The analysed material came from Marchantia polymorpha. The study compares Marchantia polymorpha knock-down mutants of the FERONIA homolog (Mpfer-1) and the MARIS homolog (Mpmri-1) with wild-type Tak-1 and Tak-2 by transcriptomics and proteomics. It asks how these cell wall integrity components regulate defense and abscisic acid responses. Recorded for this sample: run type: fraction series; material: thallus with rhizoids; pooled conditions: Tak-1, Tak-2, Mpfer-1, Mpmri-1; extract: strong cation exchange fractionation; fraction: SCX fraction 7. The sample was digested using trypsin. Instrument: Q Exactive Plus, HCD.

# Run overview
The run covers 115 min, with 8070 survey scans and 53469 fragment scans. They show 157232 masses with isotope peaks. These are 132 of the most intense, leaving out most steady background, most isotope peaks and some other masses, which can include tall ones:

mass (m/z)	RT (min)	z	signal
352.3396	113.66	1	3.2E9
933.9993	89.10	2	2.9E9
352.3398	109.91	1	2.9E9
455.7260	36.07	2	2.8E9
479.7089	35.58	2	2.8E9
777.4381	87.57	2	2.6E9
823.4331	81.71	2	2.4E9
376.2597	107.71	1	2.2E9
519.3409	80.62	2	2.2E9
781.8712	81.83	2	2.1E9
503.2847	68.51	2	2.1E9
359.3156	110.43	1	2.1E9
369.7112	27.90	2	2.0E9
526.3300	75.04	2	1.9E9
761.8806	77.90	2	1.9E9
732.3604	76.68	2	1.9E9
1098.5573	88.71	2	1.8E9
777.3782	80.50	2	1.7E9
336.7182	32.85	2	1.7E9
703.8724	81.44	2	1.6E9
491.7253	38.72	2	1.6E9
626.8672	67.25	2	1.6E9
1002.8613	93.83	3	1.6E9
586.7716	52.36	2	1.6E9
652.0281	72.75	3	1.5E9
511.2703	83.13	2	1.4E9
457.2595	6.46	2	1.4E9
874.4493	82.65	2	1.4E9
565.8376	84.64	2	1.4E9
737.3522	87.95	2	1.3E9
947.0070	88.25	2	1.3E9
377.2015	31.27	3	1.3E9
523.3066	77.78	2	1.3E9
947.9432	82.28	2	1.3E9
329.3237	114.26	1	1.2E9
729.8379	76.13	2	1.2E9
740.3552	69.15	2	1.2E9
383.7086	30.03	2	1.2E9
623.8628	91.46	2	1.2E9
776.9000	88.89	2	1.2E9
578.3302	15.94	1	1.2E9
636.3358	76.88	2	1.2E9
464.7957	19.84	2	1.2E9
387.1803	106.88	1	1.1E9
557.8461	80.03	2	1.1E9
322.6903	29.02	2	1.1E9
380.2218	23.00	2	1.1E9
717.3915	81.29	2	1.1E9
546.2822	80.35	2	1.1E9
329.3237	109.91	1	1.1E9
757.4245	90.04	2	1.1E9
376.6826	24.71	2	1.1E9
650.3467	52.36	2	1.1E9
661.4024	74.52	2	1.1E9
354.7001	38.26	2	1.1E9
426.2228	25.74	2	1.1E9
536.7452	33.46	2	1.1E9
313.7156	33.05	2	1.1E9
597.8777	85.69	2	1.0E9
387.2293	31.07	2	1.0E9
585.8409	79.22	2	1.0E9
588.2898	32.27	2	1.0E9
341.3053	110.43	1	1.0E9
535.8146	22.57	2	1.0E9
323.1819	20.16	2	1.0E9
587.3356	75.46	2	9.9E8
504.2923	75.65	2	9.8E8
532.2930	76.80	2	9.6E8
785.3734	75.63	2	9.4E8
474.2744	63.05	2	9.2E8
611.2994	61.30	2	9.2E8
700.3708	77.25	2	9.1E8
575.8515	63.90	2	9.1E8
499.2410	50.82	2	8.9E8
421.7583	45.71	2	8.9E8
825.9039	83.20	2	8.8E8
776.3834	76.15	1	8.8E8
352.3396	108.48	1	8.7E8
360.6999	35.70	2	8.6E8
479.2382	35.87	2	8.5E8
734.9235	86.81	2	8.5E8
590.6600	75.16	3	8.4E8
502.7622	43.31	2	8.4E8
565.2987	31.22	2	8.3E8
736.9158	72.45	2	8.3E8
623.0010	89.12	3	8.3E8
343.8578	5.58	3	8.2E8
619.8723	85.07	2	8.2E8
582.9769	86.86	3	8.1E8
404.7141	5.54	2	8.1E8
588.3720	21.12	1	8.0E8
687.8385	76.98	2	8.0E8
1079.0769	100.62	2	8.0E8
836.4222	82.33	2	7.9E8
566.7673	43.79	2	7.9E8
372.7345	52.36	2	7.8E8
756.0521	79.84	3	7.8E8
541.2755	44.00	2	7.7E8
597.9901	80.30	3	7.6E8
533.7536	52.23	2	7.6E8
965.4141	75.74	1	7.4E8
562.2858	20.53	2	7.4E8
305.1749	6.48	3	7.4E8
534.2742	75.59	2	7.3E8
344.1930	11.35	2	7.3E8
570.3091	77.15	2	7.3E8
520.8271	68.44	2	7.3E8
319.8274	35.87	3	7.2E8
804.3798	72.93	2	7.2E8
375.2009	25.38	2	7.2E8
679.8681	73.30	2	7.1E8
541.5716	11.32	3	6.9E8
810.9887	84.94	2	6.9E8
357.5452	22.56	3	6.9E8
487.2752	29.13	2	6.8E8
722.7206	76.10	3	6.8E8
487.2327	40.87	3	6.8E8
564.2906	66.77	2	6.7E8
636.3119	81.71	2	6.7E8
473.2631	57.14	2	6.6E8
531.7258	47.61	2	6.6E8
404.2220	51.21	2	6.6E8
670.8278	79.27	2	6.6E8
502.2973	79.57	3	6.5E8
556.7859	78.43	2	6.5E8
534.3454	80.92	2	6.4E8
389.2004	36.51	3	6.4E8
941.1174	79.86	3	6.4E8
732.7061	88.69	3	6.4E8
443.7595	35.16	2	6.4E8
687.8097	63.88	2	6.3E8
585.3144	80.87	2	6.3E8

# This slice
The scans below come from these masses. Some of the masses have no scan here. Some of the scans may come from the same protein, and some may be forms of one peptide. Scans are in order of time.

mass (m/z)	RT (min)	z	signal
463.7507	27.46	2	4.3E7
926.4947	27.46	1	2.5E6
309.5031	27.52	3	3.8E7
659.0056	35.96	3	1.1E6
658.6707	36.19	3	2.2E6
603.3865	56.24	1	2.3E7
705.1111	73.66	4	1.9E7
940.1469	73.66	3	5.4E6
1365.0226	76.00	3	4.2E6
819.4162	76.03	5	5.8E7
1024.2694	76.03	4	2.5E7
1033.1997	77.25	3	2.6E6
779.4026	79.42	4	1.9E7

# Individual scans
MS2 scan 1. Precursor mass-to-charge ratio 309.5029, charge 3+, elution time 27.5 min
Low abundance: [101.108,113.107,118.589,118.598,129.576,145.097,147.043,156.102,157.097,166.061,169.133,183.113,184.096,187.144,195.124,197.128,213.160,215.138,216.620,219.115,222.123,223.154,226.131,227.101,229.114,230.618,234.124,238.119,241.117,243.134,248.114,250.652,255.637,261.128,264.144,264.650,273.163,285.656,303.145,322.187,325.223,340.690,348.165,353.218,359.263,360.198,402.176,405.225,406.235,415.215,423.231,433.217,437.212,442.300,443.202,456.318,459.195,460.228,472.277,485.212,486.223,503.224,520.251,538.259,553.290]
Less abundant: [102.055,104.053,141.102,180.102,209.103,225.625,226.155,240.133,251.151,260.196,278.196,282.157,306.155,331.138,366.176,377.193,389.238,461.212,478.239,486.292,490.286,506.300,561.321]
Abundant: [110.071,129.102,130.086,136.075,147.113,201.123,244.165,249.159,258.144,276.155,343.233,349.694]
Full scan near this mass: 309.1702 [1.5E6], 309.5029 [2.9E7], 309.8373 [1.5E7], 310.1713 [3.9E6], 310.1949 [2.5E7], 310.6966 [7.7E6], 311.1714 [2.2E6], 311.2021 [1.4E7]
Best candidate: DLHATLEK
How sure: 99%
Alternatives: none
Source protein: Uncharacterized protein (MARPO_0081s0068, A0A2R6WKH0)
Matched peaks: 258.14 y2-H2O, 129.10 y1-H2O, 147.11 y1, 130.09 y1-NH3, 110.07 imm. H, 276.16 y2, 349.69 y6²⁺, 201.12 a2, 389.24 y3, 366.18 b3, 561.32 y5, 102.06 imm. E, 490.29 y4, 538.26 b5, 437.21 b4, 520.25 b5-H2O, 406.24 y7²⁺, 195.12 y3²⁺, 423.23 internal-LHAT, 340.69 y6-H2O²⁺, 348.17 b3-H2O, 101.11 imm. K, 219.12 b4²⁺, 472.28 y4-H2O, 322.19 internal-LHA, 129.58 y2-H2O²⁺, 229.11 b2, 415.22 internal-ATLE

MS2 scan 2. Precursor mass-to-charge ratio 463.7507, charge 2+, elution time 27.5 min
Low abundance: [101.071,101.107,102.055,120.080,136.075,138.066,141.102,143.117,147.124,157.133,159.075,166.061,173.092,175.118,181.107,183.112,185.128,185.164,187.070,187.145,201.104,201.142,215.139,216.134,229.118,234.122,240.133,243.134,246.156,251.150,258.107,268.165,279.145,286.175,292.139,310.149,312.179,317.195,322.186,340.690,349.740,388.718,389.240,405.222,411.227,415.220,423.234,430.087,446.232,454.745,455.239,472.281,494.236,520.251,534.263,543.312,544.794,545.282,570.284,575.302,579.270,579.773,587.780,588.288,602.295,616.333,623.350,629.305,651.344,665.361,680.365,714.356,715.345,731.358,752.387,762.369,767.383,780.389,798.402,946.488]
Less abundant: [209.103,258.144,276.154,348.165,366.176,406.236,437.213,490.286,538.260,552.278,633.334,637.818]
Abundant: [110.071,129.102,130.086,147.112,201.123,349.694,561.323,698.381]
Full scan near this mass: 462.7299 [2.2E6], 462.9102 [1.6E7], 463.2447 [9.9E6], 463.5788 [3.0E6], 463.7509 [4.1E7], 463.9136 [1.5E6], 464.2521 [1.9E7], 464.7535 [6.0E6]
The same neutral mass as scan 1, at another charge and at about the same time. The peaks in common include that scan's b5, y1, y2, y3, y4, y5, y6²⁺ and y7²⁺.
Best candidate: DLHATLEK
How sure: 99%
Alternatives: none
Source protein: Uncharacterized protein (MARPO_0081s0068, A0A2R6WKH0)
Matched peaks: 349.69 y6²⁺, 201.12 a2, 110.07 imm. H, 561.32 y5, 147.11 y1, 129.10 y1-H2O, 130.09 y1-NH3, 698.38 y6, 366.18 b3, 406.24 y7²⁺, 538.26 b5, 258.14 y2-H2O, 490.29 y4, 633.33 b6-H2O, 276.15 y2, 437.21 b4, 348.17 b3-H2O, 209.10 internal-HA, 520.25 b5-H2O, 780.39 b7, 102.06 imm. E, 389.24 y3, 651.34 b6, 454.75 parent-H2O²⁺, 251.15 internal-LH, 423.23 internal-LHAT, 455.24 parent-NH3²⁺, 340.69 y6-H2O²⁺, 310.15 internal-HAT, 543.31 y5-H2O, 680.37 y6-H2O, 229.12 b2, 268.17 internal-ATL-H2O, 101.11 imm. K, 322.19 internal-LHA, 415.22 internal-ATLE, 762.37 b7-H2O, 292.14 internal-HAT-H2O, 243.13 internal-LE, 181.11 internal-HA-CO, 752.39 a7, 187.15 internal-TL-CO, 623.35 a6, 215.14 internal-TL, 173.09 internal-AT, 286.18 internal-ATL

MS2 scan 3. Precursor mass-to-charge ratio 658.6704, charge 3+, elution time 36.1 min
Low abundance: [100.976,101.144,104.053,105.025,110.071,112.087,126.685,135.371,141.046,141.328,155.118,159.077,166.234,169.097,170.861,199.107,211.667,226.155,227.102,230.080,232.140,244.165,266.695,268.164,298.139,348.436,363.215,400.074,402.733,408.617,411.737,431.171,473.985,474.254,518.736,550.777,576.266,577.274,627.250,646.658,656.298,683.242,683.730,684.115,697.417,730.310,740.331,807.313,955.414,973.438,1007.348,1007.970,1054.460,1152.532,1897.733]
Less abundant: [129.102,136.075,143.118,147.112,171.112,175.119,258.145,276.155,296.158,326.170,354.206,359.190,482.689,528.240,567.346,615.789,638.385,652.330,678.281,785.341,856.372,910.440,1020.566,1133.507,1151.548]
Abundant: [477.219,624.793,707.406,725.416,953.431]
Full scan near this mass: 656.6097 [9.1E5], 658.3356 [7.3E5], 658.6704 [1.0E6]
Best candidate: KPEVIASPPTPAEQHDEK selected as M+1
How sure: 99%
Alternatives: none
Source protein: Uncharacterized protein (MARPO_0081s0068, A0A2R6WKH0)
Matched peaks: 725.42 b7, 953.43 y8, 477.22 y8²⁺, 707.41 b7-H2O, 624.79 y11²⁺, 129.10 y1-H2O, 856.37 y7, 615.79 y11-H2O²⁺, 528.24 y4, 296.16 internal-PPT, 1020.57 b10, 276.16 y2, 258.15 y2-H2O, 785.34 y6, 652.33 parent-H2O³⁺, 678.28 internal-PAEQHD, 638.39 b6, 171.11 internal-PT-CO, 147.11 y1, 354.21 b7-H2O²⁺, 326.17 internal-PEV, 1133.51 y10-H2O, 567.35 b5, 226.16 b2, 169.10 b3-H2O²⁺, 411.74 b8²⁺, 656.30 y5, 227.10 internal-PE, 576.27 y10²⁺, 363.22 b7²⁺, 199.11 internal-PT, 518.74 y9-H2O²⁺, 110.07 imm. H, 402.73 b8-H2O²⁺, 298.14 internal-PAE, 159.08 internal-AS

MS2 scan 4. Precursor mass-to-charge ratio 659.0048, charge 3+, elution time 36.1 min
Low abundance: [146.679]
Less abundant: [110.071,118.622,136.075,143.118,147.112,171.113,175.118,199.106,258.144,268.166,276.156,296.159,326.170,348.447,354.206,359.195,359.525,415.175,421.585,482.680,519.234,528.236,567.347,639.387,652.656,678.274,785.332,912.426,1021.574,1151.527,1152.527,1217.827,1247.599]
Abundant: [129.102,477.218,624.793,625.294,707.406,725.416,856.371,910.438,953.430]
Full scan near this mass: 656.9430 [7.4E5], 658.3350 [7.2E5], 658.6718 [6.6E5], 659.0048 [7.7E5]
Best candidate: KPEVIASPPTPAEQHDEK selected as M+2
How sure: 99%
Alternatives: none
Source protein: Uncharacterized protein (MARPO_0081s0068, A0A2R6WKH0)
Matched peaks: 725.42 b7, 953.43 y8, 707.41 b7-H2O, 477.22 y8²⁺, 625.29 y11²⁺ iso1, 624.79 y11²⁺, 856.37 y7, 129.10 y1-H2O, 1152.53 y10 iso1, 276.16 y2, 171.11 internal-PT-CO, 296.16 internal-PPT, 258.14 y2-H2O, 326.17 internal-PEV, 652.66 parent-NH3³⁺, 519.23 y9-NH3²⁺, 528.24 y4, 1151.53 y10, 785.33 y6, 354.21 b7-H2O²⁺, 147.11 y1, 567.35 b5, 110.07 imm. H, 199.11 internal-PT

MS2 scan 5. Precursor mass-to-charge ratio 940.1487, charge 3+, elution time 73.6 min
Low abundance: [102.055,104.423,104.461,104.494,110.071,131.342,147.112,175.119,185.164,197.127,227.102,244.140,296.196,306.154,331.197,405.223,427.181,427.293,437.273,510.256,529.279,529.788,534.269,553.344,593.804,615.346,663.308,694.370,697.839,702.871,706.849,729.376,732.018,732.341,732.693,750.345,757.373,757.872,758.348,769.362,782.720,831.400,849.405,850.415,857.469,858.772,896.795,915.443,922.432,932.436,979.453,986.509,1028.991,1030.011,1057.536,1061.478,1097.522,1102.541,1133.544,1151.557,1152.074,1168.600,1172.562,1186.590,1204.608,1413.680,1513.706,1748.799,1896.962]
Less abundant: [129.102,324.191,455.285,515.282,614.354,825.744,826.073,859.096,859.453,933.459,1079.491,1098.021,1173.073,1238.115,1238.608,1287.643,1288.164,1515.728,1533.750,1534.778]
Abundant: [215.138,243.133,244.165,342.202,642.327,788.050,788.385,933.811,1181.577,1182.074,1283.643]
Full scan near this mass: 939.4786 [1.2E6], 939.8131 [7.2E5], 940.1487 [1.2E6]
Best candidate: EIVLPAHVEESVTEPEAEKDVPSSPK selected as M+2
How sure: 99%
Alternatives: none
Source protein: Uncharacterized protein (MARPO_0081s0068, A0A2R6WKH0)
Matched peaks: 1182.07 y22²⁺ iso1, 342.20 b3, 243.13 b2, 642.33 y12²⁺, 1181.58 y22²⁺, 1283.64 y12, 933.81 parent-NH3³⁺, 215.14 a2, 244.17 y2, 515.28 y5, 826.07 y23³⁺ iso1, 1238.61 y23²⁺ iso1, 324.19 b3-H2O, 614.35 y6, 1098.02 y20²⁺ iso1, 1173.07 y22-NH3²⁺, 1533.75 b14, 129.10 y1-H2O, 825.74 y23³⁺, 455.29 b4, 1287.64 y24²⁺, 1238.12 y23²⁺, 933.46 parent-H2O³⁺, 1097.52 y20²⁺, 1057.54 y10, 857.47 y8, 757.87 y14²⁺ iso1, 729.38 y7, 1028.99 y19²⁺, 850.42 y16²⁺, 147.11 y1, 986.51 y9, 102.06 a1, 706.85 y13²⁺, 534.27 internal-PAHVE, 110.07 imm. H, 663.31 internal-PAHVEE, 331.20 y3, 858.77 y24³⁺, 697.84 y13-H2O²⁺, 427.18 internal-EPEA, 1204.61 b11, 227.10 internal-EP, 427.29 a4, 306.15 internal-PAH, 529.28 y10²⁺, 405.22 internal-PAHV, 979.45 y18²⁺, 1151.56 b21²⁺, 757.37 y14²⁺, 197.13 internal-VP, 437.27 b4-H2O, 1186.59 y11, 593.80 y11²⁺, 1168.60 y11-H2O, 1172.56 y22-H2O²⁺, 702.87 b13²⁺

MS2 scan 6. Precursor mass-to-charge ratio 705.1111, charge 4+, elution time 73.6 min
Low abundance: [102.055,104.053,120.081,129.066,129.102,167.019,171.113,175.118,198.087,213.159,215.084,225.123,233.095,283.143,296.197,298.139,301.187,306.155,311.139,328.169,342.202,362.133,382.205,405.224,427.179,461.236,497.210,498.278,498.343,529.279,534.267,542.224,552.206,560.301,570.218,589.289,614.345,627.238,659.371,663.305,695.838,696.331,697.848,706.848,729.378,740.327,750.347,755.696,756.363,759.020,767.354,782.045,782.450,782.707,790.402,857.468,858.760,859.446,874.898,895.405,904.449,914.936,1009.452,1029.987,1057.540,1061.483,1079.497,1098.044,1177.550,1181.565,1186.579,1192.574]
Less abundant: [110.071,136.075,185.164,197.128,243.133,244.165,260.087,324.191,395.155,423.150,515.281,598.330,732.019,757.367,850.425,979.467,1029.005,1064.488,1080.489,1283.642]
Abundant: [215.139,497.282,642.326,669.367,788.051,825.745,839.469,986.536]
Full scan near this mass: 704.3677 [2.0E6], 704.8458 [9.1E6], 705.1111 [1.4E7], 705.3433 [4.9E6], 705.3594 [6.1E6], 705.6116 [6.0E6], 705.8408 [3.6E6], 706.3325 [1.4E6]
Best candidate: EIVLPAHVEESVTEPEAEKDVPSSPK selected as M+1
How sure: 99%
Alternatives: none
Source protein: Uncharacterized protein (MARPO_0081s0068, A0A2R6WKH0)
Matched peaks: 788.05 y22³⁺, 215.14 a2, 839.47 y8-H2O, 642.33 y12²⁺, 825.75 y23³⁺, 324.19 b3-H2O, 243.13 b2, 1283.64 y12, 732.02 y20³⁺, 979.47 y18²⁺, 244.17 y2, 515.28 y5, 197.13 internal-VP, 185.16 internal-IV-CO, 757.37 y14²⁺, 1029.01 y19²⁺, 110.07 imm. H, 850.43 y16²⁺, 858.76 y24³⁺, 129.10 y1-H2O, 213.16 internal-IV, 306.16 internal-PAH, 405.22 internal-PAHV, 102.06 a1, 914.94 y17²⁺, 614.35 y6, 1186.58 y11, 663.31 internal-PAHVEE, 1181.57 y22²⁺, 1057.54 y10, 342.20 b3, 534.27 internal-PAHVE, 529.28 y10²⁺, 755.70 y21³⁺, 225.12 b2-H2O, 857.47 y8, 697.85 y13-H2O²⁺, 298.14 internal-PEA, 729.38 y7, 427.18 internal-EPEA, 706.85 y13²⁺

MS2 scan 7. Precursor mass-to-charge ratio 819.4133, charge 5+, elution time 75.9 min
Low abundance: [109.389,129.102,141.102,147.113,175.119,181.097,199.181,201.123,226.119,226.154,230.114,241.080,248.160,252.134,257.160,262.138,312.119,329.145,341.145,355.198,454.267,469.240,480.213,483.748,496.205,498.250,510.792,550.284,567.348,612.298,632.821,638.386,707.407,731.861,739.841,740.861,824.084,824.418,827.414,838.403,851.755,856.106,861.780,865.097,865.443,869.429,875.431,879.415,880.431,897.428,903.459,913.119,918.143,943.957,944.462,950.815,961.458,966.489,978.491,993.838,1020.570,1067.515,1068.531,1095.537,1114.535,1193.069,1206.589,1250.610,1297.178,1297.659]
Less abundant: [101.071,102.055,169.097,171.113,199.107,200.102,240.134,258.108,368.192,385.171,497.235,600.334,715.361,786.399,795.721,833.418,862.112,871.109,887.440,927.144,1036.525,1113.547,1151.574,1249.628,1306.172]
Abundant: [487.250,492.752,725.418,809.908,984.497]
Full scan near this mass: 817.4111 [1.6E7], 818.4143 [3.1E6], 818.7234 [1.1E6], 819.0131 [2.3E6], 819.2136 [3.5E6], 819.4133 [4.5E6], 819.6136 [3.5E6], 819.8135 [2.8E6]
Best candidate: KPEVIASPPTPAEQHDEKDTVDILPAAQEPTADLPQDK selected as M+2
How sure: 85%
Alternatives: KPEVIASPPTPAEQHDEKDTVDILPAAQ[Deamidated]EPTADLPQDK selected as M+1 - 10%
Source protein: Uncharacterized protein (MARPO_0081s0068, A0A2R6WKH0)
Matched peaks, assuming the first: 984.50 y9, 492.75 y9²⁺, 487.25 y4, 725.42 b7, 1306.17 b24²⁺, 833.42 b23³⁺, 368.19 internal-PAAQ, 887.44 y8, 600.33 y5, 240.13 internal-PAA, 497.24 internal-PAAQE, 786.40 y7, 715.36 y6, 169.10 b3-H2O²⁺, 101.07 imm. Q, 258.11 internal-EQ, 102.06 imm. E, 871.11 b24³⁺, 927.14 b26³⁺, 795.72 b22³⁺, 171.11 internal-PT-CO, 1036.53 b29³⁺, 199.11 internal-PT, 385.17 internal-PTAD, 1249.63 b23²⁺, 1113.55 y10, 200.10 internal-AQ, 966.49 y9-H2O, 1020.57 b10, 638.39 b6, 950.82 b27³⁺, 707.41 b7-H2O, 129.10 y1-H2O, 1095.54 y10-H2O, 1297.66 b24-NH3²⁺, 731.86 y14-H2O²⁺, 329.15 internal-AEQ, 226.15 b2, 469.24 y4-H2O, 262.14 y2, 567.35 b5, 147.11 y1, 355.20 b3, 201.12 internal-TV, 740.86 y14²⁺, 1297.18 b24-H2O²⁺, 612.30 y11-H2O²⁺, 181.10 internal-PT-H2O, 454.27 b4, 341.15 internal-PQD, 1193.07 b22²⁺, 869.43 y8-H2O, 483.75 y9-H2O²⁺, 226.12 internal-PQ, 510.79 b10²⁺, 230.11 internal-EQ-CO, 903.46 b25³⁺

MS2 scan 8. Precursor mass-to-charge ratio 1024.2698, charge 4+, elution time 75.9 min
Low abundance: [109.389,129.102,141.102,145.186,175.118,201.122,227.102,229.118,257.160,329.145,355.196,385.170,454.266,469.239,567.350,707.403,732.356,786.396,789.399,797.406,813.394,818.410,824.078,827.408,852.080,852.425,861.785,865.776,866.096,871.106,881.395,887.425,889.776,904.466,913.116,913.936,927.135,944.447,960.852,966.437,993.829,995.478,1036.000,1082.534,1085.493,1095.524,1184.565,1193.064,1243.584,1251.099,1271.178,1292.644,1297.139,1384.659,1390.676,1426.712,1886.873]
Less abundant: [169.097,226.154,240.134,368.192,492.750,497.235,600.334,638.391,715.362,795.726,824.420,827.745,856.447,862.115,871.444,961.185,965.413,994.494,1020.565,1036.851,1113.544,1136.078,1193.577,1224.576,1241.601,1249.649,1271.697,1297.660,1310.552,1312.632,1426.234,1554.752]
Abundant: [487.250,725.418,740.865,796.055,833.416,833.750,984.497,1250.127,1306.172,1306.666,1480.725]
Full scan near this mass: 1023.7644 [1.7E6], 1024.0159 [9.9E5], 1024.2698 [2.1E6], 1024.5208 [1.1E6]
Best candidate: KPEVIASPPTPAEQ[Deamidated]HDEKDTVDILPAAQEPTADLPQDK selected as M+2
How sure: 50%
Alternatives: KPEVIASPPTPAEQHDEKDTVDILPAAQEPTADLPQDK selected as M+3 - 40%
Source protein: Uncharacterized protein (MARPO_0081s0068, A0A2R6WKH0)
Matched peaks, assuming the first: 984.50 y9, 1306.67 b24²⁺, 740.87 y14²⁺, 1480.73 y14, 487.25 y4, 833.75 b23³⁺, 725.42 b7, 796.06 b22³⁺, 1250.13 b23²⁺, 497.24 internal-PAAQE, 1113.54 y10, 600.33 y5, 368.19 internal-PAAQ, 871.44 b24³⁺, 492.75 y9²⁺, 1241.60 y11, 1312.63 y12, 1193.58 b22²⁺, 1554.75 b29²⁺, 1036.85 b29³⁺, 169.10 b3-H2O²⁺, 240.13 internal-PAA, 226.15 b2, 1297.66 b24-H2O²⁺, 1020.57 b10, 638.39 b6, 715.36 y6, 1136.08 b21²⁺, 1224.58 y11-NH3, 1426.23 b27²⁺, 797.41 y15²⁺, 567.35 b5, 732.36 y14-NH3²⁺, 786.40 y7, 1184.57 b22-H2O²⁺, 454.27 b4, 469.24 y4-H2O, 1390.68 b26²⁺, 229.12 internal-EV, 385.17 internal-PTAD, 1095.52 y10-H2O, 129.10 y1-H2O, 355.20 b3, 201.12 internal-TV, 329.15 internal-AQE, 227.10 internal-PE, 1036.00 b19²⁺, 707.40 b7-H2O, 993.83 b28³⁺

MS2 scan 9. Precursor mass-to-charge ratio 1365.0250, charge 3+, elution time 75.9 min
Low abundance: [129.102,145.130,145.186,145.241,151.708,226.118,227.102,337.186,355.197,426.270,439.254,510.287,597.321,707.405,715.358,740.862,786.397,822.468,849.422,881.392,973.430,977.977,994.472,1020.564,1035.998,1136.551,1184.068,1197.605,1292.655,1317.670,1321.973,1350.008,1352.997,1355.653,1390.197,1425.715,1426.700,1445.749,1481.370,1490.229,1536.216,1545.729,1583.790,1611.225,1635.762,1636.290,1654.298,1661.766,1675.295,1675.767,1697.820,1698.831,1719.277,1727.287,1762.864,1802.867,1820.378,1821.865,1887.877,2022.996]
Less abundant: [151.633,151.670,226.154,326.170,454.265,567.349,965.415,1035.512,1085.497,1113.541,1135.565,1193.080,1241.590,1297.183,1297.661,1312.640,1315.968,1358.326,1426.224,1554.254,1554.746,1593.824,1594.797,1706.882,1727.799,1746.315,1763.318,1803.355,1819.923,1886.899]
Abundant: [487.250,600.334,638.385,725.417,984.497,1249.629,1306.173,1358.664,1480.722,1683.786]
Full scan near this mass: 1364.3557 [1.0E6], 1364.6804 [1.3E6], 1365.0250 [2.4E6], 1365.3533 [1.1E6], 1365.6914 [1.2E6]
Best candidate: KPEVIASPPTPAEQHDEKDTVDILPAAQEPTADLPQDK selected as M+2
How sure: 98%
Alternatives: none
Source protein: Uncharacterized protein (MARPO_0081s0068, A0A2R6WKH0)
Matched peaks: 725.42 b7, 1480.72 y14, 1306.17 b24²⁺, 487.25 y4, 600.33 y5, 1358.66 parent-NH3³⁺, 984.50 y9, 638.39 b6, 1249.63 b23²⁺, 1193.08 b22²⁺, 567.35 b5, 1554.75 b29²⁺ iso1, 1297.66 b24-NH3²⁺, 1593.82 y15, 326.17 internal-PEV, 454.27 b4, 1135.57 b21²⁺, 1113.54 y10, 226.15 b2, 1035.51 b19²⁺, 1297.18 b24-H2O²⁺, 1312.64 y12, 1426.22 b27²⁺ iso1, 1358.33 parent-H2O³⁺, 1554.25 b29²⁺, 1241.59 y11, 1706.88 y16, 1020.56 b10, 439.25 internal-PEVI, 355.20 b3, 707.41 b7-H2O, 715.36 y6, 337.19 b3-H2O, 1184.07 b22-H2O²⁺, 740.86 y14²⁺, 1536.22 y28²⁺, 510.29 internal-PEVIA, 849.42 b16²⁺, 597.32 internal-PEVIAS, 129.10 y1-H2O, 227.10 internal-PE, 1698.83 b16 iso1, 226.12 internal-PQ, 1425.72 b27²⁺, 1390.20 b26²⁺, 1197.61 y22²⁺, 1675.30 y31-NH3²⁺, 1762.86 y33²⁺, 1445.75 b14, 1697.82 b16, 822.47 b8, 426.27 a4, 786.40 y7

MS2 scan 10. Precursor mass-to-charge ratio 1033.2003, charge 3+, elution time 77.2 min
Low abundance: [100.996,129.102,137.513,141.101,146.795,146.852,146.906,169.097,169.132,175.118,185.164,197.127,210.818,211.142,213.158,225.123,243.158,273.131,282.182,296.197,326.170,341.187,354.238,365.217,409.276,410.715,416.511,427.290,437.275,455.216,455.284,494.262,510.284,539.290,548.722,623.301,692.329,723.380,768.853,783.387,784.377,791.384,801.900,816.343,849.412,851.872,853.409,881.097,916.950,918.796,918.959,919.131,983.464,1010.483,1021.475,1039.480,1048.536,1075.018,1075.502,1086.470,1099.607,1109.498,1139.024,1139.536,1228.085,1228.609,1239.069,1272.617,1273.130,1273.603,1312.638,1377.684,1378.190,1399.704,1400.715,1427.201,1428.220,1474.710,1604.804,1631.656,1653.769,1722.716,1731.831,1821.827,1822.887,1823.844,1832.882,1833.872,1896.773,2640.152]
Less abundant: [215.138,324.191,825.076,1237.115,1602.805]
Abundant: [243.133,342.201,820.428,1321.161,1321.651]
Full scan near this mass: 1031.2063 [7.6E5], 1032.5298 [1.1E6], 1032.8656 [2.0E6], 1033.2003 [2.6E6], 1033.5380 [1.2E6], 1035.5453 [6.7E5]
Best candidate: EIVLPAPVEESVTEPEAEKEVPPSPTHGK selected as M+2
How sure: 90%
Alternatives: none
Source protein: Uncharacterized protein (MARPO_0081s0068, A0A2R6WKH0)
Matched peaks: 342.20 b3, 1321.16 y25²⁺, 243.13 b2, 820.43 y8, 215.14 a2, 324.19 b3-H2O, 1237.12 y23²⁺, 1602.81 y15, 1312.64 y25-NH3²⁺, 455.28 b4, 1273.13 y24²⁺ iso1, 1378.19 b26²⁺, 919.13 y26³⁺ iso1, 539.29 y5, 169.10 internal-PA, 623.30 internal-PAPVEE, 185.16 internal-IV-CO, 427.29 a4, 197.13 internal-PV, 1139.02 y21²⁺, 1833.87 y17 iso1, 225.12 b2-H2O, 916.95 y17²⁺, 801.90 y15²⁺, 437.28 b4-H2O, 1731.83 y16, 213.16 internal-IV, 918.80 y26³⁺, 1272.62 y24²⁺, 1228.61 y23-NH3²⁺, 365.22 internal-PAPV, 1377.68 y26²⁺, 211.14 internal-LP, 129.10 y1-H2O, 1832.88 y17, 723.38 y7, 410.72 y8²⁺, 1427.20 y27²⁺, 141.10 internal-PA-CO, 1048.54 y10, 1228.09 y23-H2O²⁺, 326.17 internal-PVE, 169.13 internal-PV-CO, 494.26 internal-PAPVE, 341.19 y3, 282.18 internal-LPA

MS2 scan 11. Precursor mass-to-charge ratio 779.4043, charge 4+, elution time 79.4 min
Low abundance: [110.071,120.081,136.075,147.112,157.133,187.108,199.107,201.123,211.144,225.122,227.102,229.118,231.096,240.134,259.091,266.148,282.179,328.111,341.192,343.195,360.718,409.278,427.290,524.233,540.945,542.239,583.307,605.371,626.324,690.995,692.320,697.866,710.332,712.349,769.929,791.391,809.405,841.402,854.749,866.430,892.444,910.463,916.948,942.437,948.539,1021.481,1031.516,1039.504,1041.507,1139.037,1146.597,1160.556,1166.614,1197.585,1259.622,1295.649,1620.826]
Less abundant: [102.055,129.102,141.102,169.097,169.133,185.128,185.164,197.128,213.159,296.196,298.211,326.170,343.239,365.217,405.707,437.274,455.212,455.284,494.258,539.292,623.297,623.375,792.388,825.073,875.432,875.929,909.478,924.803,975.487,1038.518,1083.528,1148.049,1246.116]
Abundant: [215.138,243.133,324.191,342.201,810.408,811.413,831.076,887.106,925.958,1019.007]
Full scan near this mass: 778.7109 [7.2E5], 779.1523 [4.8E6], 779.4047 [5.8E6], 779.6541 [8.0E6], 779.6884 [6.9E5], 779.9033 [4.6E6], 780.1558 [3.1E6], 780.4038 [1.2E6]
Best candidate: EIVLPAPVEESVTEPEVEKEVPSSPTHGK selected as M+1
How sure: 99%
Alternatives: none
Source protein: Uncharacterized protein (MARPO_0081s0068, A0A2R6WKH0)
Matched peaks: 811.41 y8 iso1, 810.41 y8, 925.96 y17²⁺, 342.20 b3, 243.13 b2, 215.14 a2, 831.08 y23³⁺, 324.19 b3-H2O, 1019.01 y19²⁺, 887.11 y25³⁺, 1148.05 y21²⁺, 197.13 internal-PV, 326.17 internal-PVE, 1083.53 y20²⁺, 455.21 internal-PVEE, 169.10 internal-PA, 102.06 a1, 405.71 y8²⁺, 975.49 y18²⁺, 875.93 y16²⁺ iso1, 1246.12 y23²⁺, 169.13 internal-PV-CO, 455.28 b4, 437.27 b4-H2O, 365.22 internal-PAPV, 141.10 internal-PA-CO, 185.16 internal-IV-CO, 909.48 y9, 623.38 b6, 494.26 internal-PAPVE, 1038.52 y10, 129.10 y1-H2O, 875.43 y16²⁺, 539.29 y5, 213.16 internal-IV, 924.80 y26³⁺, 540.95 y15³⁺, 866.43 y16-H2O²⁺, 227.10 internal-EP, 147.11 y1, 712.35 internal-PEVEKE, 225.12 b2-H2O, 341.19 y3, 1197.59 y22²⁺, 1166.61 y11, 583.31 internal-PEVEK, 427.29 a4, 1620.83 y15, 854.75 y24³⁺, 1139.04 y21-H2O²⁺, 259.09 internal-EE, 1295.65 y12, 626.32 y6, 231.10 internal-TE, 201.12 internal-VT, 892.44 y9-NH3, 187.11 y2-NH3, 1146.60 b11-H2O, 697.87 y13²⁺, 110.07 imm. H, 229.12 internal-VE, 282.18 internal-LPA, 211.14 internal-LP, 266.15 internal-PAP, 916.95 y17-H2O²⁺, 948.54 b9, 199.11 internal-PT

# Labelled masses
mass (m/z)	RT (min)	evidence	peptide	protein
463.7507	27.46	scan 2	DLHATLEK	Uncharacterized protein (A0A2R6WKH0)
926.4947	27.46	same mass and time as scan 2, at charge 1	DLHATLEK	Uncharacterized protein (A0A2R6WKH0)
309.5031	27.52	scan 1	DLHATLEK	Uncharacterized protein (A0A2R6WKH0)
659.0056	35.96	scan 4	KPEVIASPPTPAEQHDEK selected as M+2	Uncharacterized protein (A0A2R6WKH0)
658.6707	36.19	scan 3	KPEVIASPPTPAEQHDEK selected as M+1	Uncharacterized protein (A0A2R6WKH0)
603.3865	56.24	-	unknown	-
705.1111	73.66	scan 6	EIVLPAHVEESVTEPEAEKDVPSSPK selected as M+1	Uncharacterized protein (A0A2R6WKH0)
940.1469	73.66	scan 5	EIVLPAHVEESVTEPEAEKDVPSSPK selected as M+2	Uncharacterized protein (A0A2R6WKH0)
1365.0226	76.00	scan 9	KPEVIASPPTPAEQHDEKDTVDILPAAQEPTADLPQDK selected as M+2	Uncharacterized protein (A0A2R6WKH0)
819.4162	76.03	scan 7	KPEVIASPPTPAEQHDEKDTVDILPAAQEPTADLPQDK selected as M+2	Uncharacterized protein (A0A2R6WKH0)
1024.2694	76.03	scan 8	KPEVIASPPTPAEQ[Deamidated]HDEKDTVDILPAAQEPTADLPQDK selected as M+2 (uncertain)	Uncharacterized protein (A0A2R6WKH0)
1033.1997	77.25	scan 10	EIVLPAPVEESVTEPEAEKEVPPSPTHGK selected as M+2	Uncharacterized protein (A0A2R6WKH0)
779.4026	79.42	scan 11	EIVLPAPVEESVTEPEVEKEVPSSPTHGK selected as M+1	Uncharacterized protein (A0A2R6WKH0)

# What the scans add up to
- Scans 1, 2, 3, 4, 5, 6, 7, 8, 9, 10 and 11: 6 peptides of Uncharacterized protein (MARPO_0081s0068, A0A2R6WKH0). These scans cover residues 6709-6737, 6837-6874, 8941-8969, 9619-9644 and 9800-9807 of its 9934 residues.